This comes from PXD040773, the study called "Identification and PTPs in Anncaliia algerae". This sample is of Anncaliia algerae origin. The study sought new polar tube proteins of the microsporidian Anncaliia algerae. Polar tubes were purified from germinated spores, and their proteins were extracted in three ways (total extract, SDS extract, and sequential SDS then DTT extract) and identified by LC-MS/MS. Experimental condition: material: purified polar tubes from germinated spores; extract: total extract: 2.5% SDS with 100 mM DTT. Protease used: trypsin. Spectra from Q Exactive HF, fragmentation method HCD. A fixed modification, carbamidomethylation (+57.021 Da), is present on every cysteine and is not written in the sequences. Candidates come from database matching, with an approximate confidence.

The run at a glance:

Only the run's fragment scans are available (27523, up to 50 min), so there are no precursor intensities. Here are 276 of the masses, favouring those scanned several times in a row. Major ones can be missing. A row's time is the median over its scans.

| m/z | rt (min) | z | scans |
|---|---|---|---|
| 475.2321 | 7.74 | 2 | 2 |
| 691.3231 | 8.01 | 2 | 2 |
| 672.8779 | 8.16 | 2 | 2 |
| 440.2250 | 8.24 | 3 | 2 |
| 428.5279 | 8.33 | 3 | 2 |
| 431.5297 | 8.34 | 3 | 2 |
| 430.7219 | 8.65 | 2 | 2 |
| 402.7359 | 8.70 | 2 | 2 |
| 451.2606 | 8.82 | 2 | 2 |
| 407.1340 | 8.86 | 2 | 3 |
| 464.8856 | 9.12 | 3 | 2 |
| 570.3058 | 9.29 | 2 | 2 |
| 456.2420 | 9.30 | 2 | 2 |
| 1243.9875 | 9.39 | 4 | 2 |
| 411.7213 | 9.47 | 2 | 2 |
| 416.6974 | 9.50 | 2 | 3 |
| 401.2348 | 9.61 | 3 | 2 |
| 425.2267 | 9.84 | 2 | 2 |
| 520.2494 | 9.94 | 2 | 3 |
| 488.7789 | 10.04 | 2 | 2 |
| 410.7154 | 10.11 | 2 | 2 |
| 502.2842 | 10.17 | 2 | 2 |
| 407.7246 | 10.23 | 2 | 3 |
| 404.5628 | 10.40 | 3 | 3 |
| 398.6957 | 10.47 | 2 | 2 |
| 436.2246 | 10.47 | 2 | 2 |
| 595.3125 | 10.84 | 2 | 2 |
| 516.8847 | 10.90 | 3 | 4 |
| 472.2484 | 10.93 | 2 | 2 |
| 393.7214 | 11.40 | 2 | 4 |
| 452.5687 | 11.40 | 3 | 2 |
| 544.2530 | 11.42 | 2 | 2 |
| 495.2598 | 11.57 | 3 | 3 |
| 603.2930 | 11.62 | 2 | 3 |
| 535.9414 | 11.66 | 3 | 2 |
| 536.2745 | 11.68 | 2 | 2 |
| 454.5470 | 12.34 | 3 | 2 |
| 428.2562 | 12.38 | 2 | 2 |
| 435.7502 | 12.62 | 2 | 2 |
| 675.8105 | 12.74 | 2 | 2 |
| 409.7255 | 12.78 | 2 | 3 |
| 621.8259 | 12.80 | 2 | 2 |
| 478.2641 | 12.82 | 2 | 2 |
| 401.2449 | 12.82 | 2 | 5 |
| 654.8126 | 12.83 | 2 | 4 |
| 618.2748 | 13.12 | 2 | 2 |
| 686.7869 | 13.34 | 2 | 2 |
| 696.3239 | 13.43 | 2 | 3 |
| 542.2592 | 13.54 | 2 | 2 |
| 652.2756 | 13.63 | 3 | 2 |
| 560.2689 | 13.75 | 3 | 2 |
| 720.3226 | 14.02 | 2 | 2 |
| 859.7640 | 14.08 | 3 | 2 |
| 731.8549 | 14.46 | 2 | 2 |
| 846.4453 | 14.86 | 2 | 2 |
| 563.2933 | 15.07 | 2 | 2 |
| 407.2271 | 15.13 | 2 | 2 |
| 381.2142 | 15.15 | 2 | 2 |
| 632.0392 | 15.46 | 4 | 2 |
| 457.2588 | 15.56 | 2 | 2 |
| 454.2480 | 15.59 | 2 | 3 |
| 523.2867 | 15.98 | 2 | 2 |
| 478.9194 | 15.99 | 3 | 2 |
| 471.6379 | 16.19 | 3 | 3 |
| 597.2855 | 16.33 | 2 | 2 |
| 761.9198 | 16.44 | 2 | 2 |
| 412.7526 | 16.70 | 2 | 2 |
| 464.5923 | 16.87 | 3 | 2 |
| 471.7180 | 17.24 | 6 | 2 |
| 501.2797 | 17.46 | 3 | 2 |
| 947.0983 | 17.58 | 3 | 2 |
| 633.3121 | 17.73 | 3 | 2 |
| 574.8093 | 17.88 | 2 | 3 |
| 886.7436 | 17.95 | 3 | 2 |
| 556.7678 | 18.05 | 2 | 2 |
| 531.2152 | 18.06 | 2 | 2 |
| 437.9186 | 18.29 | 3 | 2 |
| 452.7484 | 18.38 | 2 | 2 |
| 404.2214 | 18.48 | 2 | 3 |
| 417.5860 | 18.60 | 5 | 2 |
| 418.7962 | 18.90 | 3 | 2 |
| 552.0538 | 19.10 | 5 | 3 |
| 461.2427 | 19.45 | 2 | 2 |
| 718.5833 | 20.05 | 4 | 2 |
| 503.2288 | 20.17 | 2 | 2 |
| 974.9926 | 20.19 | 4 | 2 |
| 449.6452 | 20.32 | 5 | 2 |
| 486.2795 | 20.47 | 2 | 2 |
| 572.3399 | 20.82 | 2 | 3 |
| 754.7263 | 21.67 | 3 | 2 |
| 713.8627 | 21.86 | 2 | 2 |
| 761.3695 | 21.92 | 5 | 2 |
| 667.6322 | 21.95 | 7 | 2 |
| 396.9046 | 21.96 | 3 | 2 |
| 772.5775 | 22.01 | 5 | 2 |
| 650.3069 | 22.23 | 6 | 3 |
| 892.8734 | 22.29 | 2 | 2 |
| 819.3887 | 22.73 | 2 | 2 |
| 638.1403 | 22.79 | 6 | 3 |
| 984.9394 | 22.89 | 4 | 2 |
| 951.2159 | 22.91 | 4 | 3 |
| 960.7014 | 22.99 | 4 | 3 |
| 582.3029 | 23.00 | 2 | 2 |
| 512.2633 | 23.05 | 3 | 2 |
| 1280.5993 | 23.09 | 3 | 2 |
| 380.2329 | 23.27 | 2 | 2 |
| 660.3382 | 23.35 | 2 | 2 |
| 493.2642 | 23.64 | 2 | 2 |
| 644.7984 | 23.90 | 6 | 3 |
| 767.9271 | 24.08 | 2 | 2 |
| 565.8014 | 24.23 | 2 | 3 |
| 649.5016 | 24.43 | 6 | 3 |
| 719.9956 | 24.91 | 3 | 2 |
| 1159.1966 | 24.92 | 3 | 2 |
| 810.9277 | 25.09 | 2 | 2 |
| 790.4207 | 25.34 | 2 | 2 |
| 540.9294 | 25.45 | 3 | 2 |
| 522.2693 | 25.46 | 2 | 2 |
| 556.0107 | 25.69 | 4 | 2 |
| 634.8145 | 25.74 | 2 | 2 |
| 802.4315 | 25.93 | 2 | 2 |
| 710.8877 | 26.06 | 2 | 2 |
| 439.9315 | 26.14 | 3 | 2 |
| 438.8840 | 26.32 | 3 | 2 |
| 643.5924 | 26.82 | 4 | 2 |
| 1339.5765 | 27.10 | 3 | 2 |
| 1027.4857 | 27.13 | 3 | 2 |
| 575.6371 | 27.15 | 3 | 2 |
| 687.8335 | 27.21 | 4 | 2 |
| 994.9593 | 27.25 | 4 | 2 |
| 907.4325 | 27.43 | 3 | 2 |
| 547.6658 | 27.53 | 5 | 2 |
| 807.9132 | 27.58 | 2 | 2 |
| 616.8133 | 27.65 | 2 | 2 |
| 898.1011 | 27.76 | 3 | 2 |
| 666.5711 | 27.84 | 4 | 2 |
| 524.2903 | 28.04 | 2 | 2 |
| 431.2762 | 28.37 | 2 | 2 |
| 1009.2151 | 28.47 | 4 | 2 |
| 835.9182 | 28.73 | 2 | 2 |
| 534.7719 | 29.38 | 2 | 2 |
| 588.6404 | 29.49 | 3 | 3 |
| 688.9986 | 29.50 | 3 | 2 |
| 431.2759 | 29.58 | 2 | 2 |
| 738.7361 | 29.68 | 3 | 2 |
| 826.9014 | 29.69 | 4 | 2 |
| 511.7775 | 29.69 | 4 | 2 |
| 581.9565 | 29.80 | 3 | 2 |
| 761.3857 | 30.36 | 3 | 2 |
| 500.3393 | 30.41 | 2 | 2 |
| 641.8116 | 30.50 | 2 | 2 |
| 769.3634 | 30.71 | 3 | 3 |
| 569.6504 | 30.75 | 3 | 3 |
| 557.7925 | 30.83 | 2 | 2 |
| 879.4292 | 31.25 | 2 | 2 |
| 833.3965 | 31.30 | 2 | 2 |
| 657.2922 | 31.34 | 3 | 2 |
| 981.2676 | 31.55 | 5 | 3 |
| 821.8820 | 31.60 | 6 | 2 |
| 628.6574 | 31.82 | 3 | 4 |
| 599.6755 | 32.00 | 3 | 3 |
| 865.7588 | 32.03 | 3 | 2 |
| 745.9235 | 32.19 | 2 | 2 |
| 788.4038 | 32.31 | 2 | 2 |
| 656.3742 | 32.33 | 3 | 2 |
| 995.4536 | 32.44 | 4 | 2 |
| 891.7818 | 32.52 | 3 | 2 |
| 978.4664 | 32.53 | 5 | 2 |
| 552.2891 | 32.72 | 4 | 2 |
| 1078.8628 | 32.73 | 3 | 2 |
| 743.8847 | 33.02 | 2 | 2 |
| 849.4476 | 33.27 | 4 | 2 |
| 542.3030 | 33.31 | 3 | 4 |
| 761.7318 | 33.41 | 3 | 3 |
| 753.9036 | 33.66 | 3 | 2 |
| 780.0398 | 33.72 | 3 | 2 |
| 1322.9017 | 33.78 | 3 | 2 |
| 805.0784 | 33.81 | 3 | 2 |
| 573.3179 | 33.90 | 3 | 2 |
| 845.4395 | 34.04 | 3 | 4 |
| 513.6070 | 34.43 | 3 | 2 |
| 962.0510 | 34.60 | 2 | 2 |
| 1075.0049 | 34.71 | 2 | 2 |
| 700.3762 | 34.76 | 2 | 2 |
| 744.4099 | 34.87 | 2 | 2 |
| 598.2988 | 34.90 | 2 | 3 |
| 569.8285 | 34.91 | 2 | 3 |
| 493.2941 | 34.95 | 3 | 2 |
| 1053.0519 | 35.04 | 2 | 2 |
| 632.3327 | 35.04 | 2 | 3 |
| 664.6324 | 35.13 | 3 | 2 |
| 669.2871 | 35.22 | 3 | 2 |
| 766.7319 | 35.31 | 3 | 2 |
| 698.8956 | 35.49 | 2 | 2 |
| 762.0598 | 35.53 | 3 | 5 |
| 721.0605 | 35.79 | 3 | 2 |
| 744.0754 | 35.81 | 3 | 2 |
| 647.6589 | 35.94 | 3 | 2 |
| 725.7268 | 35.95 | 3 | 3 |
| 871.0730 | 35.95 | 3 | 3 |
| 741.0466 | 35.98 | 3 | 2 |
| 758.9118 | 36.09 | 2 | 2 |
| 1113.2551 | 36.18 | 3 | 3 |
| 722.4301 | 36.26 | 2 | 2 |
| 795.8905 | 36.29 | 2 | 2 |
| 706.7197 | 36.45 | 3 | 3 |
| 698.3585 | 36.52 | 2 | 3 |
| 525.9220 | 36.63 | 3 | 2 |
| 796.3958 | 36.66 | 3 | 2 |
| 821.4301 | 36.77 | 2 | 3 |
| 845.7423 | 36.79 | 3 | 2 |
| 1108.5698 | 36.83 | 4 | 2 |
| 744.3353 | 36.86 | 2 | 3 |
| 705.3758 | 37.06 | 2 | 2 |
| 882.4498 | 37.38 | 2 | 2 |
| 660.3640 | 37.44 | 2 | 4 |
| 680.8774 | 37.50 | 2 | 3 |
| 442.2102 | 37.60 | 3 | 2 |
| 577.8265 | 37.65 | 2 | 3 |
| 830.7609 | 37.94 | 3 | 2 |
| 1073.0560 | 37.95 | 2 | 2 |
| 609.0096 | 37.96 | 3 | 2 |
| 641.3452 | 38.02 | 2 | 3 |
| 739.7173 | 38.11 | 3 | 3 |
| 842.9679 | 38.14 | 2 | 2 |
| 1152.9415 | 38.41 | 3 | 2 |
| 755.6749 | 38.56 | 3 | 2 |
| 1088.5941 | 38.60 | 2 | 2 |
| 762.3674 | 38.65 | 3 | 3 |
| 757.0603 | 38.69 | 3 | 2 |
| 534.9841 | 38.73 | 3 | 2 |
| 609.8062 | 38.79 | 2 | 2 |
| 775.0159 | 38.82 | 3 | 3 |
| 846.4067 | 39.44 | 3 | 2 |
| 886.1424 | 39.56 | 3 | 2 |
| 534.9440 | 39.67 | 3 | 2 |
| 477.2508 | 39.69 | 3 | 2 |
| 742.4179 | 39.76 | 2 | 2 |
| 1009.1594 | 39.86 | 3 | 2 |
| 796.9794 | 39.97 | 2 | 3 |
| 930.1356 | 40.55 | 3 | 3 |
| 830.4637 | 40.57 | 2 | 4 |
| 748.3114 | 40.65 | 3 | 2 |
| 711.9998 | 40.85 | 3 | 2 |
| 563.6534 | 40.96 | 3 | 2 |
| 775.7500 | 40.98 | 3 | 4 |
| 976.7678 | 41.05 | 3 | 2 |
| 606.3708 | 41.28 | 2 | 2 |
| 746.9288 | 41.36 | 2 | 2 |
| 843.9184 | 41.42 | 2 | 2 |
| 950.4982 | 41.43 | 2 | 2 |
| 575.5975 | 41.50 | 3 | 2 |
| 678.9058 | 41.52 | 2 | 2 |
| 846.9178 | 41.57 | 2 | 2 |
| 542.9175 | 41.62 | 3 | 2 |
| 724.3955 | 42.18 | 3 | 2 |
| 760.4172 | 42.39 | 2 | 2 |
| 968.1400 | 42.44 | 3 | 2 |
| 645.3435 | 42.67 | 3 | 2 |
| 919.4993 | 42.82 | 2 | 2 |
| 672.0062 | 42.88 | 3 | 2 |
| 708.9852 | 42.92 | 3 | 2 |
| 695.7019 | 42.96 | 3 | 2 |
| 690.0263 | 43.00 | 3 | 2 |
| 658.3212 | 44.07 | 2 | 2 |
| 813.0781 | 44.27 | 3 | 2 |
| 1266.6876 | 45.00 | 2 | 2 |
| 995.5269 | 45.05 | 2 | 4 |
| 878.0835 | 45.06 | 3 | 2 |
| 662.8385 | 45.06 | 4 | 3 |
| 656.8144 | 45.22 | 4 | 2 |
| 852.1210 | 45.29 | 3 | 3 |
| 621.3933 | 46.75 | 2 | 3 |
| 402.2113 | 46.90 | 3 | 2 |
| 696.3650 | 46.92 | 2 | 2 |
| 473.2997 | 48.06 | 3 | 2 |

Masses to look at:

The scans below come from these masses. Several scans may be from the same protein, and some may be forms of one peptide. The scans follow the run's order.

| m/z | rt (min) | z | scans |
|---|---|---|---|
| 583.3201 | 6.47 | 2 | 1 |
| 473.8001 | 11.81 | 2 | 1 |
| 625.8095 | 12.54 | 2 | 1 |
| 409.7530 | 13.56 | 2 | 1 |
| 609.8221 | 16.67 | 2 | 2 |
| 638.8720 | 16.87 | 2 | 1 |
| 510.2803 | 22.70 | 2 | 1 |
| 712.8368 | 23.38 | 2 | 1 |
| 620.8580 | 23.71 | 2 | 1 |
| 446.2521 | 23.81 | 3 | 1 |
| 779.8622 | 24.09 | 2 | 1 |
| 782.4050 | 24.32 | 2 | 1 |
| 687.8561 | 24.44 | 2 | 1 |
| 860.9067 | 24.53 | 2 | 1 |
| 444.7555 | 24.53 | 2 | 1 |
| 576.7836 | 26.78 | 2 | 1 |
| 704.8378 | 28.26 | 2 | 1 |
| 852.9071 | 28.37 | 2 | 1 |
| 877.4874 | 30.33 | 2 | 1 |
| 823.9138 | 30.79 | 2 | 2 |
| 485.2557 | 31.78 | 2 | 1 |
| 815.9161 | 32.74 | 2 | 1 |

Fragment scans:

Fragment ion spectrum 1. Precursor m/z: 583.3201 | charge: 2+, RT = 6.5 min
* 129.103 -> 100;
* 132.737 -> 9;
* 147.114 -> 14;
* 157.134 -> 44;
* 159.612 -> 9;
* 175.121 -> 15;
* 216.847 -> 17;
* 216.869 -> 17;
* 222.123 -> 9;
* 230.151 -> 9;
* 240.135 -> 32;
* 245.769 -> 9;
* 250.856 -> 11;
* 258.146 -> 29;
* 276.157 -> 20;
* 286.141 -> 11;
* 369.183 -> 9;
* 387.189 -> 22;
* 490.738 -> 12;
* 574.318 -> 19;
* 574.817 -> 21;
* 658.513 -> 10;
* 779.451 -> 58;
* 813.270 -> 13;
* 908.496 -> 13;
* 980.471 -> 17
Best match: EKEPEHIKR (0.90)
Peaks accounted for:
y1: 175.121
a2: 230.151
b2-H2O: 240.135
b2: 258.146
b3-H2O: 369.183
b3: 387.189
precursor-H2O++: 574.318
precursor-NH3++: 574.817
y6: 779.451
y7: 908.496

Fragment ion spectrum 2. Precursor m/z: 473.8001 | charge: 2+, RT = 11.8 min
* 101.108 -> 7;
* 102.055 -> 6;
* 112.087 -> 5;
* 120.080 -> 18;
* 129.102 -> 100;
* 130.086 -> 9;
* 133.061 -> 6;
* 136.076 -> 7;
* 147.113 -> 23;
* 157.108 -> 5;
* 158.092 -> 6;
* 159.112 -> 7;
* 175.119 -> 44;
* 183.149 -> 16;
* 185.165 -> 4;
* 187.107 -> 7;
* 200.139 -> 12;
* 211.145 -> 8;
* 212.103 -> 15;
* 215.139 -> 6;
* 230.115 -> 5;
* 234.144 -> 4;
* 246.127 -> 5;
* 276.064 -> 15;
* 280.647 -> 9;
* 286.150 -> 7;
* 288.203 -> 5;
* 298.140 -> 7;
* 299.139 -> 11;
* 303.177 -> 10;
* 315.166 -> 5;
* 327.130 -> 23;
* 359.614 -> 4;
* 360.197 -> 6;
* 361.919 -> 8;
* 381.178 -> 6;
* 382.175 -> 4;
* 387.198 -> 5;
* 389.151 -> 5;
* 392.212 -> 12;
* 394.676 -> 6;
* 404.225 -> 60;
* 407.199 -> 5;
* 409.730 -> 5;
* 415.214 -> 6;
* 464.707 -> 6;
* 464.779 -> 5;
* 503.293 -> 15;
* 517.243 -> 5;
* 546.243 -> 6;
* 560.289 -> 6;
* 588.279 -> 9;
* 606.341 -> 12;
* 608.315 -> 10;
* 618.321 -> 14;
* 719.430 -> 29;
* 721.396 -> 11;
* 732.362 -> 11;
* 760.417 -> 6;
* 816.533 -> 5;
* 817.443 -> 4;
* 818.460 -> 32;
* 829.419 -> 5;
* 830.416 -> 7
Best match: KVITITGSK (0.90)
Peaks accounted for:
a1: 101.108
y1-H2O: 129.102
y1-NH3: 130.086
y1: 147.113
b2-NH3: 211.145
y2: 234.144
y4: 392.212
y6: 606.341
y7: 719.430

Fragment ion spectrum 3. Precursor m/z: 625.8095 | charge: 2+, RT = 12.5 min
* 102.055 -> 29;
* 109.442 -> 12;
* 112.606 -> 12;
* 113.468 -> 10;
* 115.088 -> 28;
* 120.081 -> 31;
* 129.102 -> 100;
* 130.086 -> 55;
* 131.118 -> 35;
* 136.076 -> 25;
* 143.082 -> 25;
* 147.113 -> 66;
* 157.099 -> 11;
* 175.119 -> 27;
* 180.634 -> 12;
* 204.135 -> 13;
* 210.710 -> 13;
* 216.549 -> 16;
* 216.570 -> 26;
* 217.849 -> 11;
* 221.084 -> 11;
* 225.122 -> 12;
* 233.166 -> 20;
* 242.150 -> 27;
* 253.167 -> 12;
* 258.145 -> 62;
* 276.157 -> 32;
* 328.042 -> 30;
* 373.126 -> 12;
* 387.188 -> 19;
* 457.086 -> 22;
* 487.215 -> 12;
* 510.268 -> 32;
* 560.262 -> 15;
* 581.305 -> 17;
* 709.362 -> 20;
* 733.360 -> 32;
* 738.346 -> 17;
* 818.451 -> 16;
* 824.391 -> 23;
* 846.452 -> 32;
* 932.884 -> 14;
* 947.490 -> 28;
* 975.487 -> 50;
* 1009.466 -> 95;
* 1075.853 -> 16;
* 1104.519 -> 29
Best match: IQGQDQASTFR (0.99)
Peaks accounted for:
imm F: 120.081
y1: 175.119
b2-NH3: 225.122
b2: 242.150
y4: 510.268
y10-H2O++: 560.262
y5: 581.305
y6: 709.362
y7: 824.391
y9: 1009.466

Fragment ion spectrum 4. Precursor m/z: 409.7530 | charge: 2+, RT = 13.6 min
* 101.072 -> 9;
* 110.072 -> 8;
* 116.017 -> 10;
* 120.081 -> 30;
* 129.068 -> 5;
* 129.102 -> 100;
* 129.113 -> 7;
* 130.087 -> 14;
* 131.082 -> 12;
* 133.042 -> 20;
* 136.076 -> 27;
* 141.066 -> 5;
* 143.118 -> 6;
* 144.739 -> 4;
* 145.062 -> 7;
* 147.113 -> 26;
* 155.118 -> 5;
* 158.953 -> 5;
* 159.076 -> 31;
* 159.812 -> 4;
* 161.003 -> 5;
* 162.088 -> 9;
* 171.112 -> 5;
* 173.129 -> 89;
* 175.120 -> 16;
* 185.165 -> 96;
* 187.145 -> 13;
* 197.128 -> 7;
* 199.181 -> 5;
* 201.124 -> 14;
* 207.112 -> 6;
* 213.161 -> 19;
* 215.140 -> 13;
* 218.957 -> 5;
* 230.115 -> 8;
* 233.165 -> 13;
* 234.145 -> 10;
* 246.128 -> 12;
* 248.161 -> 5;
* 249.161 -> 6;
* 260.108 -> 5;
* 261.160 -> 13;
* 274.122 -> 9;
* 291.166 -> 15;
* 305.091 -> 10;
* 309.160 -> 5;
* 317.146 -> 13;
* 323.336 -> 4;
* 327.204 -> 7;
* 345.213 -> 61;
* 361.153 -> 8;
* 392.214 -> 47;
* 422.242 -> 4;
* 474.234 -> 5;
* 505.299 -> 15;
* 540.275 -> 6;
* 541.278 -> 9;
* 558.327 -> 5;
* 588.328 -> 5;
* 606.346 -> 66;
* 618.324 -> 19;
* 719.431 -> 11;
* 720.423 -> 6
Compared with scan 2, the neutral mass is about 128.09 Da lighter. Shared peaks include scan 2's y1, y2, y4, y6 and y7.
Best match: VITITGSK (0.99)
Peaks accounted for:
y1-H2O: 129.102
y1-NH3: 130.087
y1: 147.113
a2: 185.165
b2: 213.161
y2: 234.145
y3: 291.166
y4: 392.214
y5: 505.299
y6: 606.346
y7: 719.431

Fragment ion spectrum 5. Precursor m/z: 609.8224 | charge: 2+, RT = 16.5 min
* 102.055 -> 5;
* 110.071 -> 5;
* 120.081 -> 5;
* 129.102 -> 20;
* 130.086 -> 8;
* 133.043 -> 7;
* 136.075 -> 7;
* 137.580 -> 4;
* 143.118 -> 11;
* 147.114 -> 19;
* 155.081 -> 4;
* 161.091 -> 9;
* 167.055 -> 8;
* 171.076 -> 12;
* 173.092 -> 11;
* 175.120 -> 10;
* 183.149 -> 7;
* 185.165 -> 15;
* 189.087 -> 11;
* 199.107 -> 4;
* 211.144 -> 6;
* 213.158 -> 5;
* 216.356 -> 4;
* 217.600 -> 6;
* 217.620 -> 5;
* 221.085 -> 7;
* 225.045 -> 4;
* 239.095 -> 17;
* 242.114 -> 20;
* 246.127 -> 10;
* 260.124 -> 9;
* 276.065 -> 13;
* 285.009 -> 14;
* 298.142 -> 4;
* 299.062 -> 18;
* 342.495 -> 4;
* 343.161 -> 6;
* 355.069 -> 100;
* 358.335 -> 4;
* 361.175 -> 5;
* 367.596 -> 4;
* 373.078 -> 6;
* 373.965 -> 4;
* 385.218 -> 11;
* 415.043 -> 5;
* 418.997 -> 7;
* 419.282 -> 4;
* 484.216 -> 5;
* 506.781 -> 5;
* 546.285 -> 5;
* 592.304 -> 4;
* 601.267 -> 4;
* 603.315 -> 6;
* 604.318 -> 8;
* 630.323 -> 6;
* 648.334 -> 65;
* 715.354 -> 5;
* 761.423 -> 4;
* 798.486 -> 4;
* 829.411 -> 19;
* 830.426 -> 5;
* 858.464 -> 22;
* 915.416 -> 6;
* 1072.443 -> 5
Best match: TSATPIPGPSYK (0.99)
Peaks accounted for:
y1-H2O: 129.102
y1-NH3: 130.086
imm Y: 136.075
y1: 147.114
a2: 161.091
b2-H2O: 171.076
b2: 189.087
b3-H2O: 242.114
b3: 260.124
b4-H2O: 343.161
b4: 361.175
y10-H2O++: 506.781
y6-H2O: 630.323
y6: 648.334
y7: 761.423
y8: 858.464

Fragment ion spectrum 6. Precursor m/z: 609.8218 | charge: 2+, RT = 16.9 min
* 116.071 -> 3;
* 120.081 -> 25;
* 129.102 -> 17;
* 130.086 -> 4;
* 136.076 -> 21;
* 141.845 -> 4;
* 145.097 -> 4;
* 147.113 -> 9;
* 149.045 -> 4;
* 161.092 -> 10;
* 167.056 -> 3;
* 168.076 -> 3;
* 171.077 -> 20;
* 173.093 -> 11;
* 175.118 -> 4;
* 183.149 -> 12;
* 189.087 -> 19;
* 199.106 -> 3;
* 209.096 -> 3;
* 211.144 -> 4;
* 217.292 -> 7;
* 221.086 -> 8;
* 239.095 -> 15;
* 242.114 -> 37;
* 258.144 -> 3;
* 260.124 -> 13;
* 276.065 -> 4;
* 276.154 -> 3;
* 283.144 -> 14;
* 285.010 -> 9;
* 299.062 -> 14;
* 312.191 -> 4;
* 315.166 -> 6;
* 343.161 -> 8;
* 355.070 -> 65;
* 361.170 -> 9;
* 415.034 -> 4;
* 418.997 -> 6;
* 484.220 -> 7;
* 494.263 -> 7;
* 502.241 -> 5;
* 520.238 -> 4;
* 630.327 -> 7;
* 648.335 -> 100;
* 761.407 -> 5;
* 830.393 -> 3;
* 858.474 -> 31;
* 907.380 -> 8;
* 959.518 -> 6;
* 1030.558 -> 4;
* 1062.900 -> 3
The same precursor as scan 5 and at about the same time. Recurring here: scan 5's b2, b3, b4, y1, y6 and y8.
Best match: TSATPIPGPSYK (0.99)
Peaks accounted for:
y1-H2O: 129.102
y1-NH3: 130.086
imm Y: 136.076
AT-CO internal: 145.097
y1: 147.113
a2: 161.092
b2-H2O: 171.077
AT internal: 173.093
PI-CO internal: 183.149
b2: 189.087
TP internal: 199.106
PI internal: 211.144
b3-H2O: 242.114
b3: 260.124
TPI internal: 312.191
b4-H2O: 343.161
b4: 361.170
y4: 494.263
y6-H2O: 630.327
y6: 648.335
y8: 858.474
y9: 959.518
y10: 1030.558

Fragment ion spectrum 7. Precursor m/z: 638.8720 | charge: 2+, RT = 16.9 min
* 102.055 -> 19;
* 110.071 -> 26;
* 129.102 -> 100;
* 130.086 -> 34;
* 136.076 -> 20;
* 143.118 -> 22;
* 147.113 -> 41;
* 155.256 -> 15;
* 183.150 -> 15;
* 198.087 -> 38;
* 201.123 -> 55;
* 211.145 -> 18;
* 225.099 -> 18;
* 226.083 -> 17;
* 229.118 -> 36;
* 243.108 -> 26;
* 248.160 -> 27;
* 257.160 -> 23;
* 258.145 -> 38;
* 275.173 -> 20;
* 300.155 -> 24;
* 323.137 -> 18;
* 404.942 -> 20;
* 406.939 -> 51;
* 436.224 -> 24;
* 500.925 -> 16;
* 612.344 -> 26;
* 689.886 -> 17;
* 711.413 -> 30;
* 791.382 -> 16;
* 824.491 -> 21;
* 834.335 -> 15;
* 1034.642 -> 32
Best match: QNPLLVSHIQK (0.99)
Peaks accounted for:
imm H: 110.071
y1-H2O: 129.102
y1-NH3: 130.086
y1: 147.113
PL-CO internal: 183.150
PL internal: 211.145
b2-H2O: 225.099
b2-NH3: 226.083
b2: 243.108
y2-H2O: 257.160
y2-NH3: 258.145
y2: 275.173
b3-NH3: 323.137
b4-NH3: 436.224
y5: 612.344
y6: 711.413
y7: 824.491
y9: 1034.642

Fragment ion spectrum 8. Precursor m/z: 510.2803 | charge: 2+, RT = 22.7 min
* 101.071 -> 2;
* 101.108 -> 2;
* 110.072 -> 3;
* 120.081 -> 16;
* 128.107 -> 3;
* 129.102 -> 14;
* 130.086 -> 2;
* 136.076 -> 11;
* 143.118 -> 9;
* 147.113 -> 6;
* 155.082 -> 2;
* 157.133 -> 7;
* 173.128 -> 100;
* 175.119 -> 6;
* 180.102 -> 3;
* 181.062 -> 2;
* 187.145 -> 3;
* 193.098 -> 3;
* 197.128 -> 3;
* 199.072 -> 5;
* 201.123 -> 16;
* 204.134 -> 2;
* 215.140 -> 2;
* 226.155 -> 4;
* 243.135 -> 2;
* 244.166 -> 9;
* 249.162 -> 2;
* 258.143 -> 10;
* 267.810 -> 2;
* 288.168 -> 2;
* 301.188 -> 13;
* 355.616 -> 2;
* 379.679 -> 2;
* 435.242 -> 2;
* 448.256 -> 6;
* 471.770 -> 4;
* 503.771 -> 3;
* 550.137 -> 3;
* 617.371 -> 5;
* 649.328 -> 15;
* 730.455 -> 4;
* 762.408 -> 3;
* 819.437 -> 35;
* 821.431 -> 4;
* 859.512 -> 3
Best match: SIGISNFGPK (0.99)
Peaks accounted for:
imm K: 101.108
imm F: 120.081
y1-H2O: 129.102
y1-NH3: 130.086
y1: 147.113
GP internal: 155.082
a2: 173.128
b2: 201.123
y2-H2O: 226.155
y2: 244.166
b3: 258.143
y3: 301.188
y4: 448.256
y6: 649.328
y7: 762.408
y8: 819.437

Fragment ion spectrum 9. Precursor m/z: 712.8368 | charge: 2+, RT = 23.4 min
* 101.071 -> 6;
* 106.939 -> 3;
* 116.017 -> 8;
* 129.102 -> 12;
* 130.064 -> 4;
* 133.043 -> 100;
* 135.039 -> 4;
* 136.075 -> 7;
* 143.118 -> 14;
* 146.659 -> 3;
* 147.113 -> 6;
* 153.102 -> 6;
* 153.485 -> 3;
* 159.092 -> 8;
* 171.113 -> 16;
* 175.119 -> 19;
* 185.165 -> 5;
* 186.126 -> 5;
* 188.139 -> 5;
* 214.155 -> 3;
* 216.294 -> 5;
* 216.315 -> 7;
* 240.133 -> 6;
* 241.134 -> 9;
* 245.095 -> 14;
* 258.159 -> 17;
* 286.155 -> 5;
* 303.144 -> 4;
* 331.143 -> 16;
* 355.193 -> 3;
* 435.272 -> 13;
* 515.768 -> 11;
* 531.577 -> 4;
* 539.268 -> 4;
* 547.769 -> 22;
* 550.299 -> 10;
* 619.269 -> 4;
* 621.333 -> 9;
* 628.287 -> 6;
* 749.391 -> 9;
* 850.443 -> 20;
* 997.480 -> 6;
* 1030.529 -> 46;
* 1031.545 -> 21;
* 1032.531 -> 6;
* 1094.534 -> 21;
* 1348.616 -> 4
Best match: GLCPM[Oxidation]TQADFIR (0.99)
Peaks accounted for:
imm Q: 101.071
imm C(cam): 133.043
a2: 143.118
b2-H2O: 153.102
b2: 171.113
y1: 175.119
b3: 331.143
y3: 435.272
y9-CH4SO++: 515.768
y9++: 547.769
y4: 550.299
y10-NH3++: 619.269
y5: 621.333
y6: 749.391
y7: 850.443
y8: 997.480
y9-CH4SO: 1030.529
y9: 1094.534

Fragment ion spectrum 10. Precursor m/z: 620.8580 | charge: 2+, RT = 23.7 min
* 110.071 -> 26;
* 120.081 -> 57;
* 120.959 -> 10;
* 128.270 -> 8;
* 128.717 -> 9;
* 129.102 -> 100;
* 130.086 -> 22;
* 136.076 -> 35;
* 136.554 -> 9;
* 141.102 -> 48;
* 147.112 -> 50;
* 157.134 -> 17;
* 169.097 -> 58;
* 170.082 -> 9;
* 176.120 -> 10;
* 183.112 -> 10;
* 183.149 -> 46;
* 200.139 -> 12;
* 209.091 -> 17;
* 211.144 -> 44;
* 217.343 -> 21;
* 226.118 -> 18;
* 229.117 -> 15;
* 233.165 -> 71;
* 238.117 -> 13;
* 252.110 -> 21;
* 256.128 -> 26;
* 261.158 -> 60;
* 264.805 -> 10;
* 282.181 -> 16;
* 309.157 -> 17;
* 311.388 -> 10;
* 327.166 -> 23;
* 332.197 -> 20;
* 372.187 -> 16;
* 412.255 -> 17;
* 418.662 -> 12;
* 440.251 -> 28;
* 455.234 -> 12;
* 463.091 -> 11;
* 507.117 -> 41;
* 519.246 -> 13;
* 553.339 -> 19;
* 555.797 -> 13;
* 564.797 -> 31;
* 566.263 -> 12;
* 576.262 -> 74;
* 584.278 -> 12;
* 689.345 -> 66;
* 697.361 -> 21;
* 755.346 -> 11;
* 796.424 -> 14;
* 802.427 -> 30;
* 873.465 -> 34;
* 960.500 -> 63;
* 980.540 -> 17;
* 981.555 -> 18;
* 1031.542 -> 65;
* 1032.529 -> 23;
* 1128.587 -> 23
Best match: FIAIVLENHGK (0.99)
Peaks accounted for:
imm H: 110.071
imm F: 120.081
y1-H2O: 129.102
y1-NH3: 130.086
y1: 147.112
a2: 233.165
b2: 261.158
b3: 332.197
y4: 455.234
y5-H2O: 566.263
y5: 584.278
y6: 697.361
y7: 796.424
y9: 980.540
Likely also present: LPASALLGEENK (2+, m/z 621.34): b2 211.144, b3 282.181, b5 440.251, y5 576.262, y6 689.345, y7 802.427, y8 873.465, y9 960.500, y11 1128.587

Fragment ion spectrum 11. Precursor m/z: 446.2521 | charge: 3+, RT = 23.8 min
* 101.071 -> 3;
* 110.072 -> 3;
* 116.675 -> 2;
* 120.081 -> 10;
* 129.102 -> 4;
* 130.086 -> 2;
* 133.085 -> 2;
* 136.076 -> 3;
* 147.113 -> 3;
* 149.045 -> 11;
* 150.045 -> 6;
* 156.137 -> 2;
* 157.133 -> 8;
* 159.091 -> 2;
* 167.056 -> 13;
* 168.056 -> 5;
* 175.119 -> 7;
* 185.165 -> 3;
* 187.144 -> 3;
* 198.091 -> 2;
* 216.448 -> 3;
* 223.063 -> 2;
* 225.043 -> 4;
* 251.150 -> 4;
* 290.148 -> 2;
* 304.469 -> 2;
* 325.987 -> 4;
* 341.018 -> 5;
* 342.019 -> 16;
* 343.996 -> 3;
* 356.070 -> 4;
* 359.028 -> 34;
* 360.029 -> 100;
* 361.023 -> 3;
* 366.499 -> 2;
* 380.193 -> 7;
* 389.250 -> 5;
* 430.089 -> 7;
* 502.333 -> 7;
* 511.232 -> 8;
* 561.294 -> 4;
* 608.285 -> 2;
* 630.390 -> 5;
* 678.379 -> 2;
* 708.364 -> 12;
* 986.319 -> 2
Best match: LHEMPVQITIR (0.90)
Peaks accounted for:
imm Q: 101.071
imm H: 110.072
y1: 175.119
b2: 251.150
b3: 380.193
y3: 389.250
y4: 502.333
b4: 511.232
b5: 608.285
y5: 630.390

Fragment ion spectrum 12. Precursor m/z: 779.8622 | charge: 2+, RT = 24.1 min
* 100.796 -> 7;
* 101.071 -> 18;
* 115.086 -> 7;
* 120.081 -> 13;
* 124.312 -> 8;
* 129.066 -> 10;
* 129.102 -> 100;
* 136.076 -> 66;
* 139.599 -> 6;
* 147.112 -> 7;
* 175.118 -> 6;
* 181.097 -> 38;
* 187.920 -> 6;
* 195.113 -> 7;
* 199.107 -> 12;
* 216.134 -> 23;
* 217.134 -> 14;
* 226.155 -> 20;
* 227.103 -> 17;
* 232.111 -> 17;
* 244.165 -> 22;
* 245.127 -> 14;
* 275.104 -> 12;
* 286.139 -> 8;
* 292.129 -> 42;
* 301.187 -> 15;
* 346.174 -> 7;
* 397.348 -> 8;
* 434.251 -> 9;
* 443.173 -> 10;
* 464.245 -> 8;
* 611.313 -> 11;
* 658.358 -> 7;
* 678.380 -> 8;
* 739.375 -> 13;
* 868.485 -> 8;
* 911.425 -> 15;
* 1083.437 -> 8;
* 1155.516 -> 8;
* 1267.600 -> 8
Best match: YQLNEGDGAFYGPK (0.99)
Peaks accounted for:
imm Q: 101.071
imm F: 120.081
y1-H2O: 129.102
imm Y: 136.076
y1: 147.112
y2-H2O: 226.155
y2: 244.165
b2-NH3: 275.104
b2: 292.129
y3: 301.187
y4: 464.245
y5: 611.313
y7: 739.375
y9: 911.425
y12: 1267.600

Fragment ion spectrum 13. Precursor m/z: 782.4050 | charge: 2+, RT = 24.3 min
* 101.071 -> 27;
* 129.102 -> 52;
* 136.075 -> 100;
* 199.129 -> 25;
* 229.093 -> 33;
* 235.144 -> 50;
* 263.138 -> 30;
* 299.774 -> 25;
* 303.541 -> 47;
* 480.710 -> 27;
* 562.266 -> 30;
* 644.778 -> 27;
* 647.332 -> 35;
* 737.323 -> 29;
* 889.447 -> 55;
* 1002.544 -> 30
Best match: VYNNALEIANSEVK (0.90)
Peaks accounted for:
y1-H2O: 129.102
imm Y: 136.075
NN internal: 229.093
a2: 235.144
b2: 263.138
b5: 562.266
y6: 647.332
y8: 889.447
y9: 1002.544

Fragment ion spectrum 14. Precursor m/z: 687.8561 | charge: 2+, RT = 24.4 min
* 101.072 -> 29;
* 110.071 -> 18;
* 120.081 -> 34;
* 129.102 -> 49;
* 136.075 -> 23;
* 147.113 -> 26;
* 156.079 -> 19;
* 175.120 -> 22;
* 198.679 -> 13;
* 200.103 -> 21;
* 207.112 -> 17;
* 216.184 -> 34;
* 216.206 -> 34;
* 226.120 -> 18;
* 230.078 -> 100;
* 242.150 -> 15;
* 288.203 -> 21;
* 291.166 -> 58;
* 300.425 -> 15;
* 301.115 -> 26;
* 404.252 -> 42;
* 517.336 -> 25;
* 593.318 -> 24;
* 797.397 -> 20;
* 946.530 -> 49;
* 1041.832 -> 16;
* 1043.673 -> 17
Best match: DGGAQGCVIIISGK (0.99)
Peaks accounted for:
imm Q: 101.072
y1-H2O: 129.102
y1: 147.113
AQ internal: 200.103
b3: 230.078
y3: 291.166
b4: 301.115
y4: 404.252
y5: 517.336
y12-NH3++: 593.318
y9: 946.530

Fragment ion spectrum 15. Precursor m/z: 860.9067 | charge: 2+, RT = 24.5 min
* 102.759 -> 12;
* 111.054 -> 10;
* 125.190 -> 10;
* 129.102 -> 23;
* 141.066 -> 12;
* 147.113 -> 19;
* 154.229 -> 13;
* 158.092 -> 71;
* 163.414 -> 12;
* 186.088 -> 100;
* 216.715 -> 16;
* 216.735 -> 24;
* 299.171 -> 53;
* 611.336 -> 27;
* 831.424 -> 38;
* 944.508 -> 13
Best match: NAINGCM[Oxidation]IGYSYTLK (0.90)
Peaks accounted for:
y1-H2O: 129.102
y1: 147.113
a2: 158.092
b2: 186.088
b3: 299.171
y5: 611.336
y7: 831.424
y8: 944.508

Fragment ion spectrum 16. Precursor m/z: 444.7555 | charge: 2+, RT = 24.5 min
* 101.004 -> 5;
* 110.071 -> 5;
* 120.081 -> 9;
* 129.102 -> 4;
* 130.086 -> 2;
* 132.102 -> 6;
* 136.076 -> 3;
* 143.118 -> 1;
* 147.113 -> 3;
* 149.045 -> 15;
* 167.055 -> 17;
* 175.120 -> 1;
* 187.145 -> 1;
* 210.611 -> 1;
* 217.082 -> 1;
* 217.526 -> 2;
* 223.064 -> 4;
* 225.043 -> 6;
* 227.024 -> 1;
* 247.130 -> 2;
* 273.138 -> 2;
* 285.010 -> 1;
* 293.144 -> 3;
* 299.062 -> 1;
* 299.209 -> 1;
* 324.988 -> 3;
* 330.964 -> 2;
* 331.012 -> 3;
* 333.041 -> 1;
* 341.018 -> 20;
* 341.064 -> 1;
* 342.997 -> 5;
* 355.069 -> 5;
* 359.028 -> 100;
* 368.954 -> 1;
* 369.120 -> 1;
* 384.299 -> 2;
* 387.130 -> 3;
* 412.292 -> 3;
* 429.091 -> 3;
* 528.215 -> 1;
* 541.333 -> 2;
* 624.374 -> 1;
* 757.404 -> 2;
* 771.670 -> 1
Best match: KGLIETDL (0.90)
Peaks accounted for:
y1: 132.102
y2: 247.130
b3: 299.209
a4: 384.299
b4: 412.292
b5: 541.333
b6-H2O: 624.374
b7: 757.404

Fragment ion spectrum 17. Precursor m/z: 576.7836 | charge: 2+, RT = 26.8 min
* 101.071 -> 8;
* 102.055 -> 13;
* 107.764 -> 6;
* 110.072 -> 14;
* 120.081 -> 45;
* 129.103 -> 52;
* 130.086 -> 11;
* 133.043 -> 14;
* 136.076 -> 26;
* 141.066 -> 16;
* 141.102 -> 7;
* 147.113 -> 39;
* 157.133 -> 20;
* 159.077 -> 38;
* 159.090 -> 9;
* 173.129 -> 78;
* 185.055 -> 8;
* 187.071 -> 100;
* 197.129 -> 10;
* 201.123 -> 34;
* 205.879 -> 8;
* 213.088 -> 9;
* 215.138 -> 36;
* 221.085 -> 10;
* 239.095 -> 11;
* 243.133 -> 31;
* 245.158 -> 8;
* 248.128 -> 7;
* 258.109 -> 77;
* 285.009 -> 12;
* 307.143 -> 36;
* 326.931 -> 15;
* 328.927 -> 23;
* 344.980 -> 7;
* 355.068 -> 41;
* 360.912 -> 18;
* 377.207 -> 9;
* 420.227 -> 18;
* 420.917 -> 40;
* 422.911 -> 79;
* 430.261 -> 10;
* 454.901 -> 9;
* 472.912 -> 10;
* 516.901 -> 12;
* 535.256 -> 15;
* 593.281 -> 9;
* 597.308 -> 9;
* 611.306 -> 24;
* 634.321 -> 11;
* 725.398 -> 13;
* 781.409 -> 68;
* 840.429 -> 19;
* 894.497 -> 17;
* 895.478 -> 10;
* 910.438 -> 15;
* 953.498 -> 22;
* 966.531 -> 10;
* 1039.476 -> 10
Best match: IEEFVDLCK (0.99)
Peaks accounted for:
imm E: 102.055
imm F: 120.081
y1-H2O: 129.103
y1-NH3: 130.086
imm C(cam): 133.043
y1: 147.113
a2: 215.138
b2: 243.133
y2: 307.143
y3: 420.227
y4: 535.256
y5: 634.321
y7: 910.438
y8: 1039.476

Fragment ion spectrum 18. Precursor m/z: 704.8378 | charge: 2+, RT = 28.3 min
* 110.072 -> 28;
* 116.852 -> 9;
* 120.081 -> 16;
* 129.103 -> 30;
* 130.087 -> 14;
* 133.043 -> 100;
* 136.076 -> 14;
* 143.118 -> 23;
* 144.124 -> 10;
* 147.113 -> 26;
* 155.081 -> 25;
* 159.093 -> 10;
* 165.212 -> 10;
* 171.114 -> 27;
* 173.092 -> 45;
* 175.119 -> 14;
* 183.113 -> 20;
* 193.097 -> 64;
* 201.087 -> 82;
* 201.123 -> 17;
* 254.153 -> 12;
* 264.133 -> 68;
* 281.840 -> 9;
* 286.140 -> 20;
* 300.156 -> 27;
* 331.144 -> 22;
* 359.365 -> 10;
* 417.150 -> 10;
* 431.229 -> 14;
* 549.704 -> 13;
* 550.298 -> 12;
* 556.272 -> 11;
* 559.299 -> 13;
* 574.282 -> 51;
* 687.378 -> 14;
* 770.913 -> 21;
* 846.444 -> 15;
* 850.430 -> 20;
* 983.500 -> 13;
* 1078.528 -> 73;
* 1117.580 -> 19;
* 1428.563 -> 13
Relative to scan 9, this peptide measures about 16.00 Da lighter. Shared peaks include that scan's b2, b3, y1, y4 and y7. Shifted by that mass: scan 9's y9 to 1078.528.
Best match: GLCPMTQADFIR (0.90)
Peaks accounted for:
imm F: 120.081
imm C(cam): 133.043
a2: 143.118
b2: 171.114
y1: 175.119
b3: 331.144
y4: 550.298
y7: 850.430
y9: 1078.528

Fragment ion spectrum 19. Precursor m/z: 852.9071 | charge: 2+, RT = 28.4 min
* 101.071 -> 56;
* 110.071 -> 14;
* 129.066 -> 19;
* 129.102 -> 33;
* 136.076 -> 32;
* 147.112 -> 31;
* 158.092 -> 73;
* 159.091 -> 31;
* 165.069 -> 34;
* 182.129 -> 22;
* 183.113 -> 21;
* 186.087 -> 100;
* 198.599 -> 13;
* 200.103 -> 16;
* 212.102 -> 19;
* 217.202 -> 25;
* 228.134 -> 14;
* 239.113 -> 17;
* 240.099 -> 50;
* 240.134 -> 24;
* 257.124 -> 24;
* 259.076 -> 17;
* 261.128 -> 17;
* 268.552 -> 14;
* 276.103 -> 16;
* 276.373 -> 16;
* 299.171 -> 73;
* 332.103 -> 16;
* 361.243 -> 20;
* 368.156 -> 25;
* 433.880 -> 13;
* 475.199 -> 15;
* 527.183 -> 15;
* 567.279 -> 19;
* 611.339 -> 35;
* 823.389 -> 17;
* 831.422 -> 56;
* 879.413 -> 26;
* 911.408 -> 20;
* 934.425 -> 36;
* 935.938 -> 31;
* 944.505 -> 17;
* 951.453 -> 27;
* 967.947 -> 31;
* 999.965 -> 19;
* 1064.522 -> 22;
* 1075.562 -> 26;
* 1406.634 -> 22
Compared with scan 15, the neutral mass is about 16.00 Da lighter. The peaks in common include scan 15's b2, b3, y1, y5, y7 and y8.
Best match: NAINGCMIGYSYTLK (0.99)
Peaks accounted for:
y1-H2O: 129.102
imm Y: 136.076
y1: 147.112
a2: 158.092
b2: 186.087
b3: 299.171
NGC internal: 332.103
y3: 361.243
y5: 611.339
y7: 831.422
y8: 944.505
y9: 1075.562
y12: 1406.634

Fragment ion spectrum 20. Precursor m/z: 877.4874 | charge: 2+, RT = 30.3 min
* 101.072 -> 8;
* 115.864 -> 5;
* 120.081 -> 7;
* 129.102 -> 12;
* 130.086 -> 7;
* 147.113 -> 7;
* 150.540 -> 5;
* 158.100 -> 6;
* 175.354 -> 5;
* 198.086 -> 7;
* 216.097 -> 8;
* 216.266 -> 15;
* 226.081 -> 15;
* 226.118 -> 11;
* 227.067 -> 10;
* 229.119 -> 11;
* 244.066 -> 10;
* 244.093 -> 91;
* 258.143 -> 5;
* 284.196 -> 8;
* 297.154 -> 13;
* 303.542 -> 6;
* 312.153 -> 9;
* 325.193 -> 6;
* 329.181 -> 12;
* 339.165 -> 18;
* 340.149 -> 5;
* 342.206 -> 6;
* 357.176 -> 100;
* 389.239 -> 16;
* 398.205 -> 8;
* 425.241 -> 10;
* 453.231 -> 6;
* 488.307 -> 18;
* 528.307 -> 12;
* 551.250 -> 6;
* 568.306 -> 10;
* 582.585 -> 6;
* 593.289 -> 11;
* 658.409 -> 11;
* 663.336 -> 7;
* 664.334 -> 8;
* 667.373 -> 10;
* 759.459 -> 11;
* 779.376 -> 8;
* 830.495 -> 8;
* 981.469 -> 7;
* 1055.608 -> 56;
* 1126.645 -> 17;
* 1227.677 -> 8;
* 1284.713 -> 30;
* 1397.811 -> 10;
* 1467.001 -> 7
Best match: QDIIGTAPQATGIVLEK (0.99)
Peaks accounted for:
a1: 101.072
y1-H2O: 129.102
y1-NH3: 130.086
y1: 147.113
a2: 216.097
b2-H2O: 226.081
PQ internal: 226.118
b2-NH3: 227.067
DI internal: 229.119
b2: 244.093
y2-H2O: 258.143
IIG internal: 284.196
APQ internal: 297.154
a3: 329.181
b3-H2O: 339.165
b3-NH3: 340.149
b3: 357.176
y3: 389.239
TAPQ internal: 398.205
b4-NH3: 453.231
y4: 488.307
y10++: 528.307
PQATGI internal: 568.306
y6: 658.409
y7: 759.459
y8: 830.495
y10: 1055.608
y11: 1126.645
y13: 1284.713

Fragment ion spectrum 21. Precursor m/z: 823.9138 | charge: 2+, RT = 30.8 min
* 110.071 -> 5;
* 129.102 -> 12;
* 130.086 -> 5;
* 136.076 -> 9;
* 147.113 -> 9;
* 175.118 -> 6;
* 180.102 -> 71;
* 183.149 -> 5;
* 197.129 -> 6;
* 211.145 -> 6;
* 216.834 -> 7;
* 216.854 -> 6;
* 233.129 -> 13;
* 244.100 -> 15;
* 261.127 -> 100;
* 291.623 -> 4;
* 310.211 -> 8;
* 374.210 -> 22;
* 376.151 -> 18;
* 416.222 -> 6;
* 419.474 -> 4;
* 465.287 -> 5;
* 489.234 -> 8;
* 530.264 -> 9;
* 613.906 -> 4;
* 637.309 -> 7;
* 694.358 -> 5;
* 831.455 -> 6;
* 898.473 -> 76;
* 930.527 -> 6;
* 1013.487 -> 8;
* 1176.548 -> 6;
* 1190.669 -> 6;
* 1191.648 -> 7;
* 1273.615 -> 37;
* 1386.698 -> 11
Best match: IM[Oxidation]LPYDPTGINGPSR (0.99)
Peaks accounted for:
imm Y: 136.076
y1: 175.118
LP-CO internal: 183.149
b2-CH4SO: 197.129
LP internal: 211.145
a2: 233.129
b2: 261.127
b3-CH4SO: 310.211
b3: 374.210
PYD internal: 376.151
y4: 416.222
LPYD internal: 489.234
y5: 530.264
y12++: 637.309
y9: 898.473
y10: 1013.487
y11: 1176.548
y12: 1273.615
y13: 1386.698

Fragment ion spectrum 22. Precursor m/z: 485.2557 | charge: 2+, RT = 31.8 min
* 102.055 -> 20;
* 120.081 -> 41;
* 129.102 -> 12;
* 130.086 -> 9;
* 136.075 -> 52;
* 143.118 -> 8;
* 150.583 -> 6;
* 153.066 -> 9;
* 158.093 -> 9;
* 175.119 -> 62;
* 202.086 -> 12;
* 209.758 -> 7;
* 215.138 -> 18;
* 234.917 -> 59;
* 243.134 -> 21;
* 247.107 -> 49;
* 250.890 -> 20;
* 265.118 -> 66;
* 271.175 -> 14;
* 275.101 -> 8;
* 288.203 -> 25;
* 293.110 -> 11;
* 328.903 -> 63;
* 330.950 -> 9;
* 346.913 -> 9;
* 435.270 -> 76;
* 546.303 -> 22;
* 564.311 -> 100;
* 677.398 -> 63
Best match: EYLEFLR (0.99)
Peaks accounted for:
a1: 102.055
imm F: 120.081
imm Y: 136.075
y1-NH3: 158.093
y1: 175.119
LE-CO internal: 215.138
LE internal: 243.134
a2: 265.118
y2-NH3: 271.175
b2-H2O: 275.101
y2: 288.203
b2: 293.110
y3: 435.270
y4-H2O: 546.303
y4: 564.311
y5: 677.398

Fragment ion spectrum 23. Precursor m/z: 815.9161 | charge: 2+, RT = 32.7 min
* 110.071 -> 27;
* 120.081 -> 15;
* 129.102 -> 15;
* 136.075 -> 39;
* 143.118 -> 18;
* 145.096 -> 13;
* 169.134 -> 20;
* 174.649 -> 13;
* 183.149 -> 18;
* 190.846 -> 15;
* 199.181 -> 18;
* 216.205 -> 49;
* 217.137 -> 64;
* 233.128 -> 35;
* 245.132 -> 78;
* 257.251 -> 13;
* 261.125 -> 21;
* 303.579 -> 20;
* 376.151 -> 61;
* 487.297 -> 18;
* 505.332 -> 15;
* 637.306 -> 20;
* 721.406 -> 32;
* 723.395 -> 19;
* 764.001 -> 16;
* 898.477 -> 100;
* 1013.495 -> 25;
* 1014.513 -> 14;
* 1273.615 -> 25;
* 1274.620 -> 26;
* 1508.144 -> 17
Relative to scan 21, the neutral mass is about 16.00 Da lighter. The peaks in common include scan 21's y9, y10, y12 and y12++. Shifted by that mass: that scan's b2 to 245.132.
Best match: IMLPYDPTGINGPSR (0.90)
Peaks accounted for:
imm Y: 136.075
a2: 217.137
b2: 245.132
PYD internal: 376.151
y12++: 637.306
y9: 898.477
y10: 1013.495
y12: 1273.615
y12 isotope: 1274.620

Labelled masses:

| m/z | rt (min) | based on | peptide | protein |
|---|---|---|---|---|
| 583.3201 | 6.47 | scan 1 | EKEPEHIKR | Uncharacterized protein (A0A059F2D1) |
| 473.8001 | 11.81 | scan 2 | KVITITGSK | Uncharacterized protein (A0A059F0Q9) |
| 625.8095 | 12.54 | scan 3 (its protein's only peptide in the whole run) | IQGQDQASTFR | Uncharacterized protein (A0A059EZL7) (rests on one peptide) |
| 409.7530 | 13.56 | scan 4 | VITITGSK | Uncharacterized protein (A0A059F0Q9) |
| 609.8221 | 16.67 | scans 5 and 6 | TSATPIPGPSYK | Uncharacterized protein (A0A059F2D1) |
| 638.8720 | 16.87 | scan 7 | QNPLLVSHIQK | 40S ribosomal protein S3 (A0A059EYZ1) |
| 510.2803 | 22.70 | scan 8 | SIGISNFGPK | NADP-dependent oxidoreductase domain-containing protein (A0A059F2A8) |
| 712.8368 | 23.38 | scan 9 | GLCPM[Oxidation]TQADFIR | 40S ribosomal protein S3 (A0A059EYZ1) |
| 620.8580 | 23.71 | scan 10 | FIAIVLENHGK | Probable threonine--tRNA ligase, cytoplasmic (A0A059EYF6) |
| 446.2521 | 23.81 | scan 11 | LHEMPVQITIR | 40S ribosomal protein S3 (A0A059EYZ1) |
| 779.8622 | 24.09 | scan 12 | YQLNEGDGAFYGPK | Probable threonine--tRNA ligase, cytoplasmic (A0A059EYF6) |
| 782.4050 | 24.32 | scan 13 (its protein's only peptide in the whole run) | VYNNALEIANSEVK | HD/PDEase domain-containing protein (A0A059F5Q8) (rests on one peptide) |
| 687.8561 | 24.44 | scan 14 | DGGAQGCVIIISGK | 40S ribosomal protein S3 (A0A059EYZ1) |
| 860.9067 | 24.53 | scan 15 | NAINGCM[Oxidation]IGYSYTLK | Uncharacterized protein (A0A059F0Q9) |
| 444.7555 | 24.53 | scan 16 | KGLIETDL | Uncharacterized protein (A0A059F0Q9) |
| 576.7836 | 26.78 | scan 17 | IEEFVDLCK | Probable threonine--tRNA ligase, cytoplasmic (A0A059EYF6) |
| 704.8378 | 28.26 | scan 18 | GLCPMTQADFIR | 40S ribosomal protein S3 (A0A059EYZ1) |
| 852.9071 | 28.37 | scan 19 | NAINGCMIGYSYTLK | Uncharacterized protein (A0A059F0Q9) |
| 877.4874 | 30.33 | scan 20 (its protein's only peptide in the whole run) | QDIIGTAPQATGIVLEK | Uncharacterized protein (A0A059F3A5) (rests on one peptide) |
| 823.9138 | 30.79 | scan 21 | IM[Oxidation]LPYDPTGINGPSR | 40S ribosomal protein S3 (A0A059EYZ1) |
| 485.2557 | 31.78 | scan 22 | EYLEFLR | Probable threonine--tRNA ligase, cytoplasmic (A0A059EYF6) |
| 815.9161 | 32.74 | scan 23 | IMLPYDPTGINGPSR | 40S ribosomal protein S3 (A0A059EYZ1) |

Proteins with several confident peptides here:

- Scans 1, 5 and 6: 2 peptides of Uncharacterized protein (H312_01110, A0A059F2D1). These scans cover residues 139-150 and 156-164 of its 623 residues.
- Scans 2, 4, 15, 16 and 19: 4 peptides of Uncharacterized protein (H312_01666, A0A059F0Q9). These scans cover residues 23-31, 76-90 and 180-187 of its 187 residues.
- Scans 7, 9, 11, 14, 18, 21 and 23: 5 peptides of 40S ribosomal protein S3 (H312_02565, A0A059EYZ1). These scans cover residues 4-14, 41-51, 95-106, 128-141 and 188-202 of its 216 residues.
- Scans 10, 12, 17 and 22: 4 peptides of Probable threonine--tRNA ligase, cytoplasmic (H312_02839, A0A059EYF6). These scans cover residues 114-122, 170-176, 386-399 and 454-464 of its 599 residues.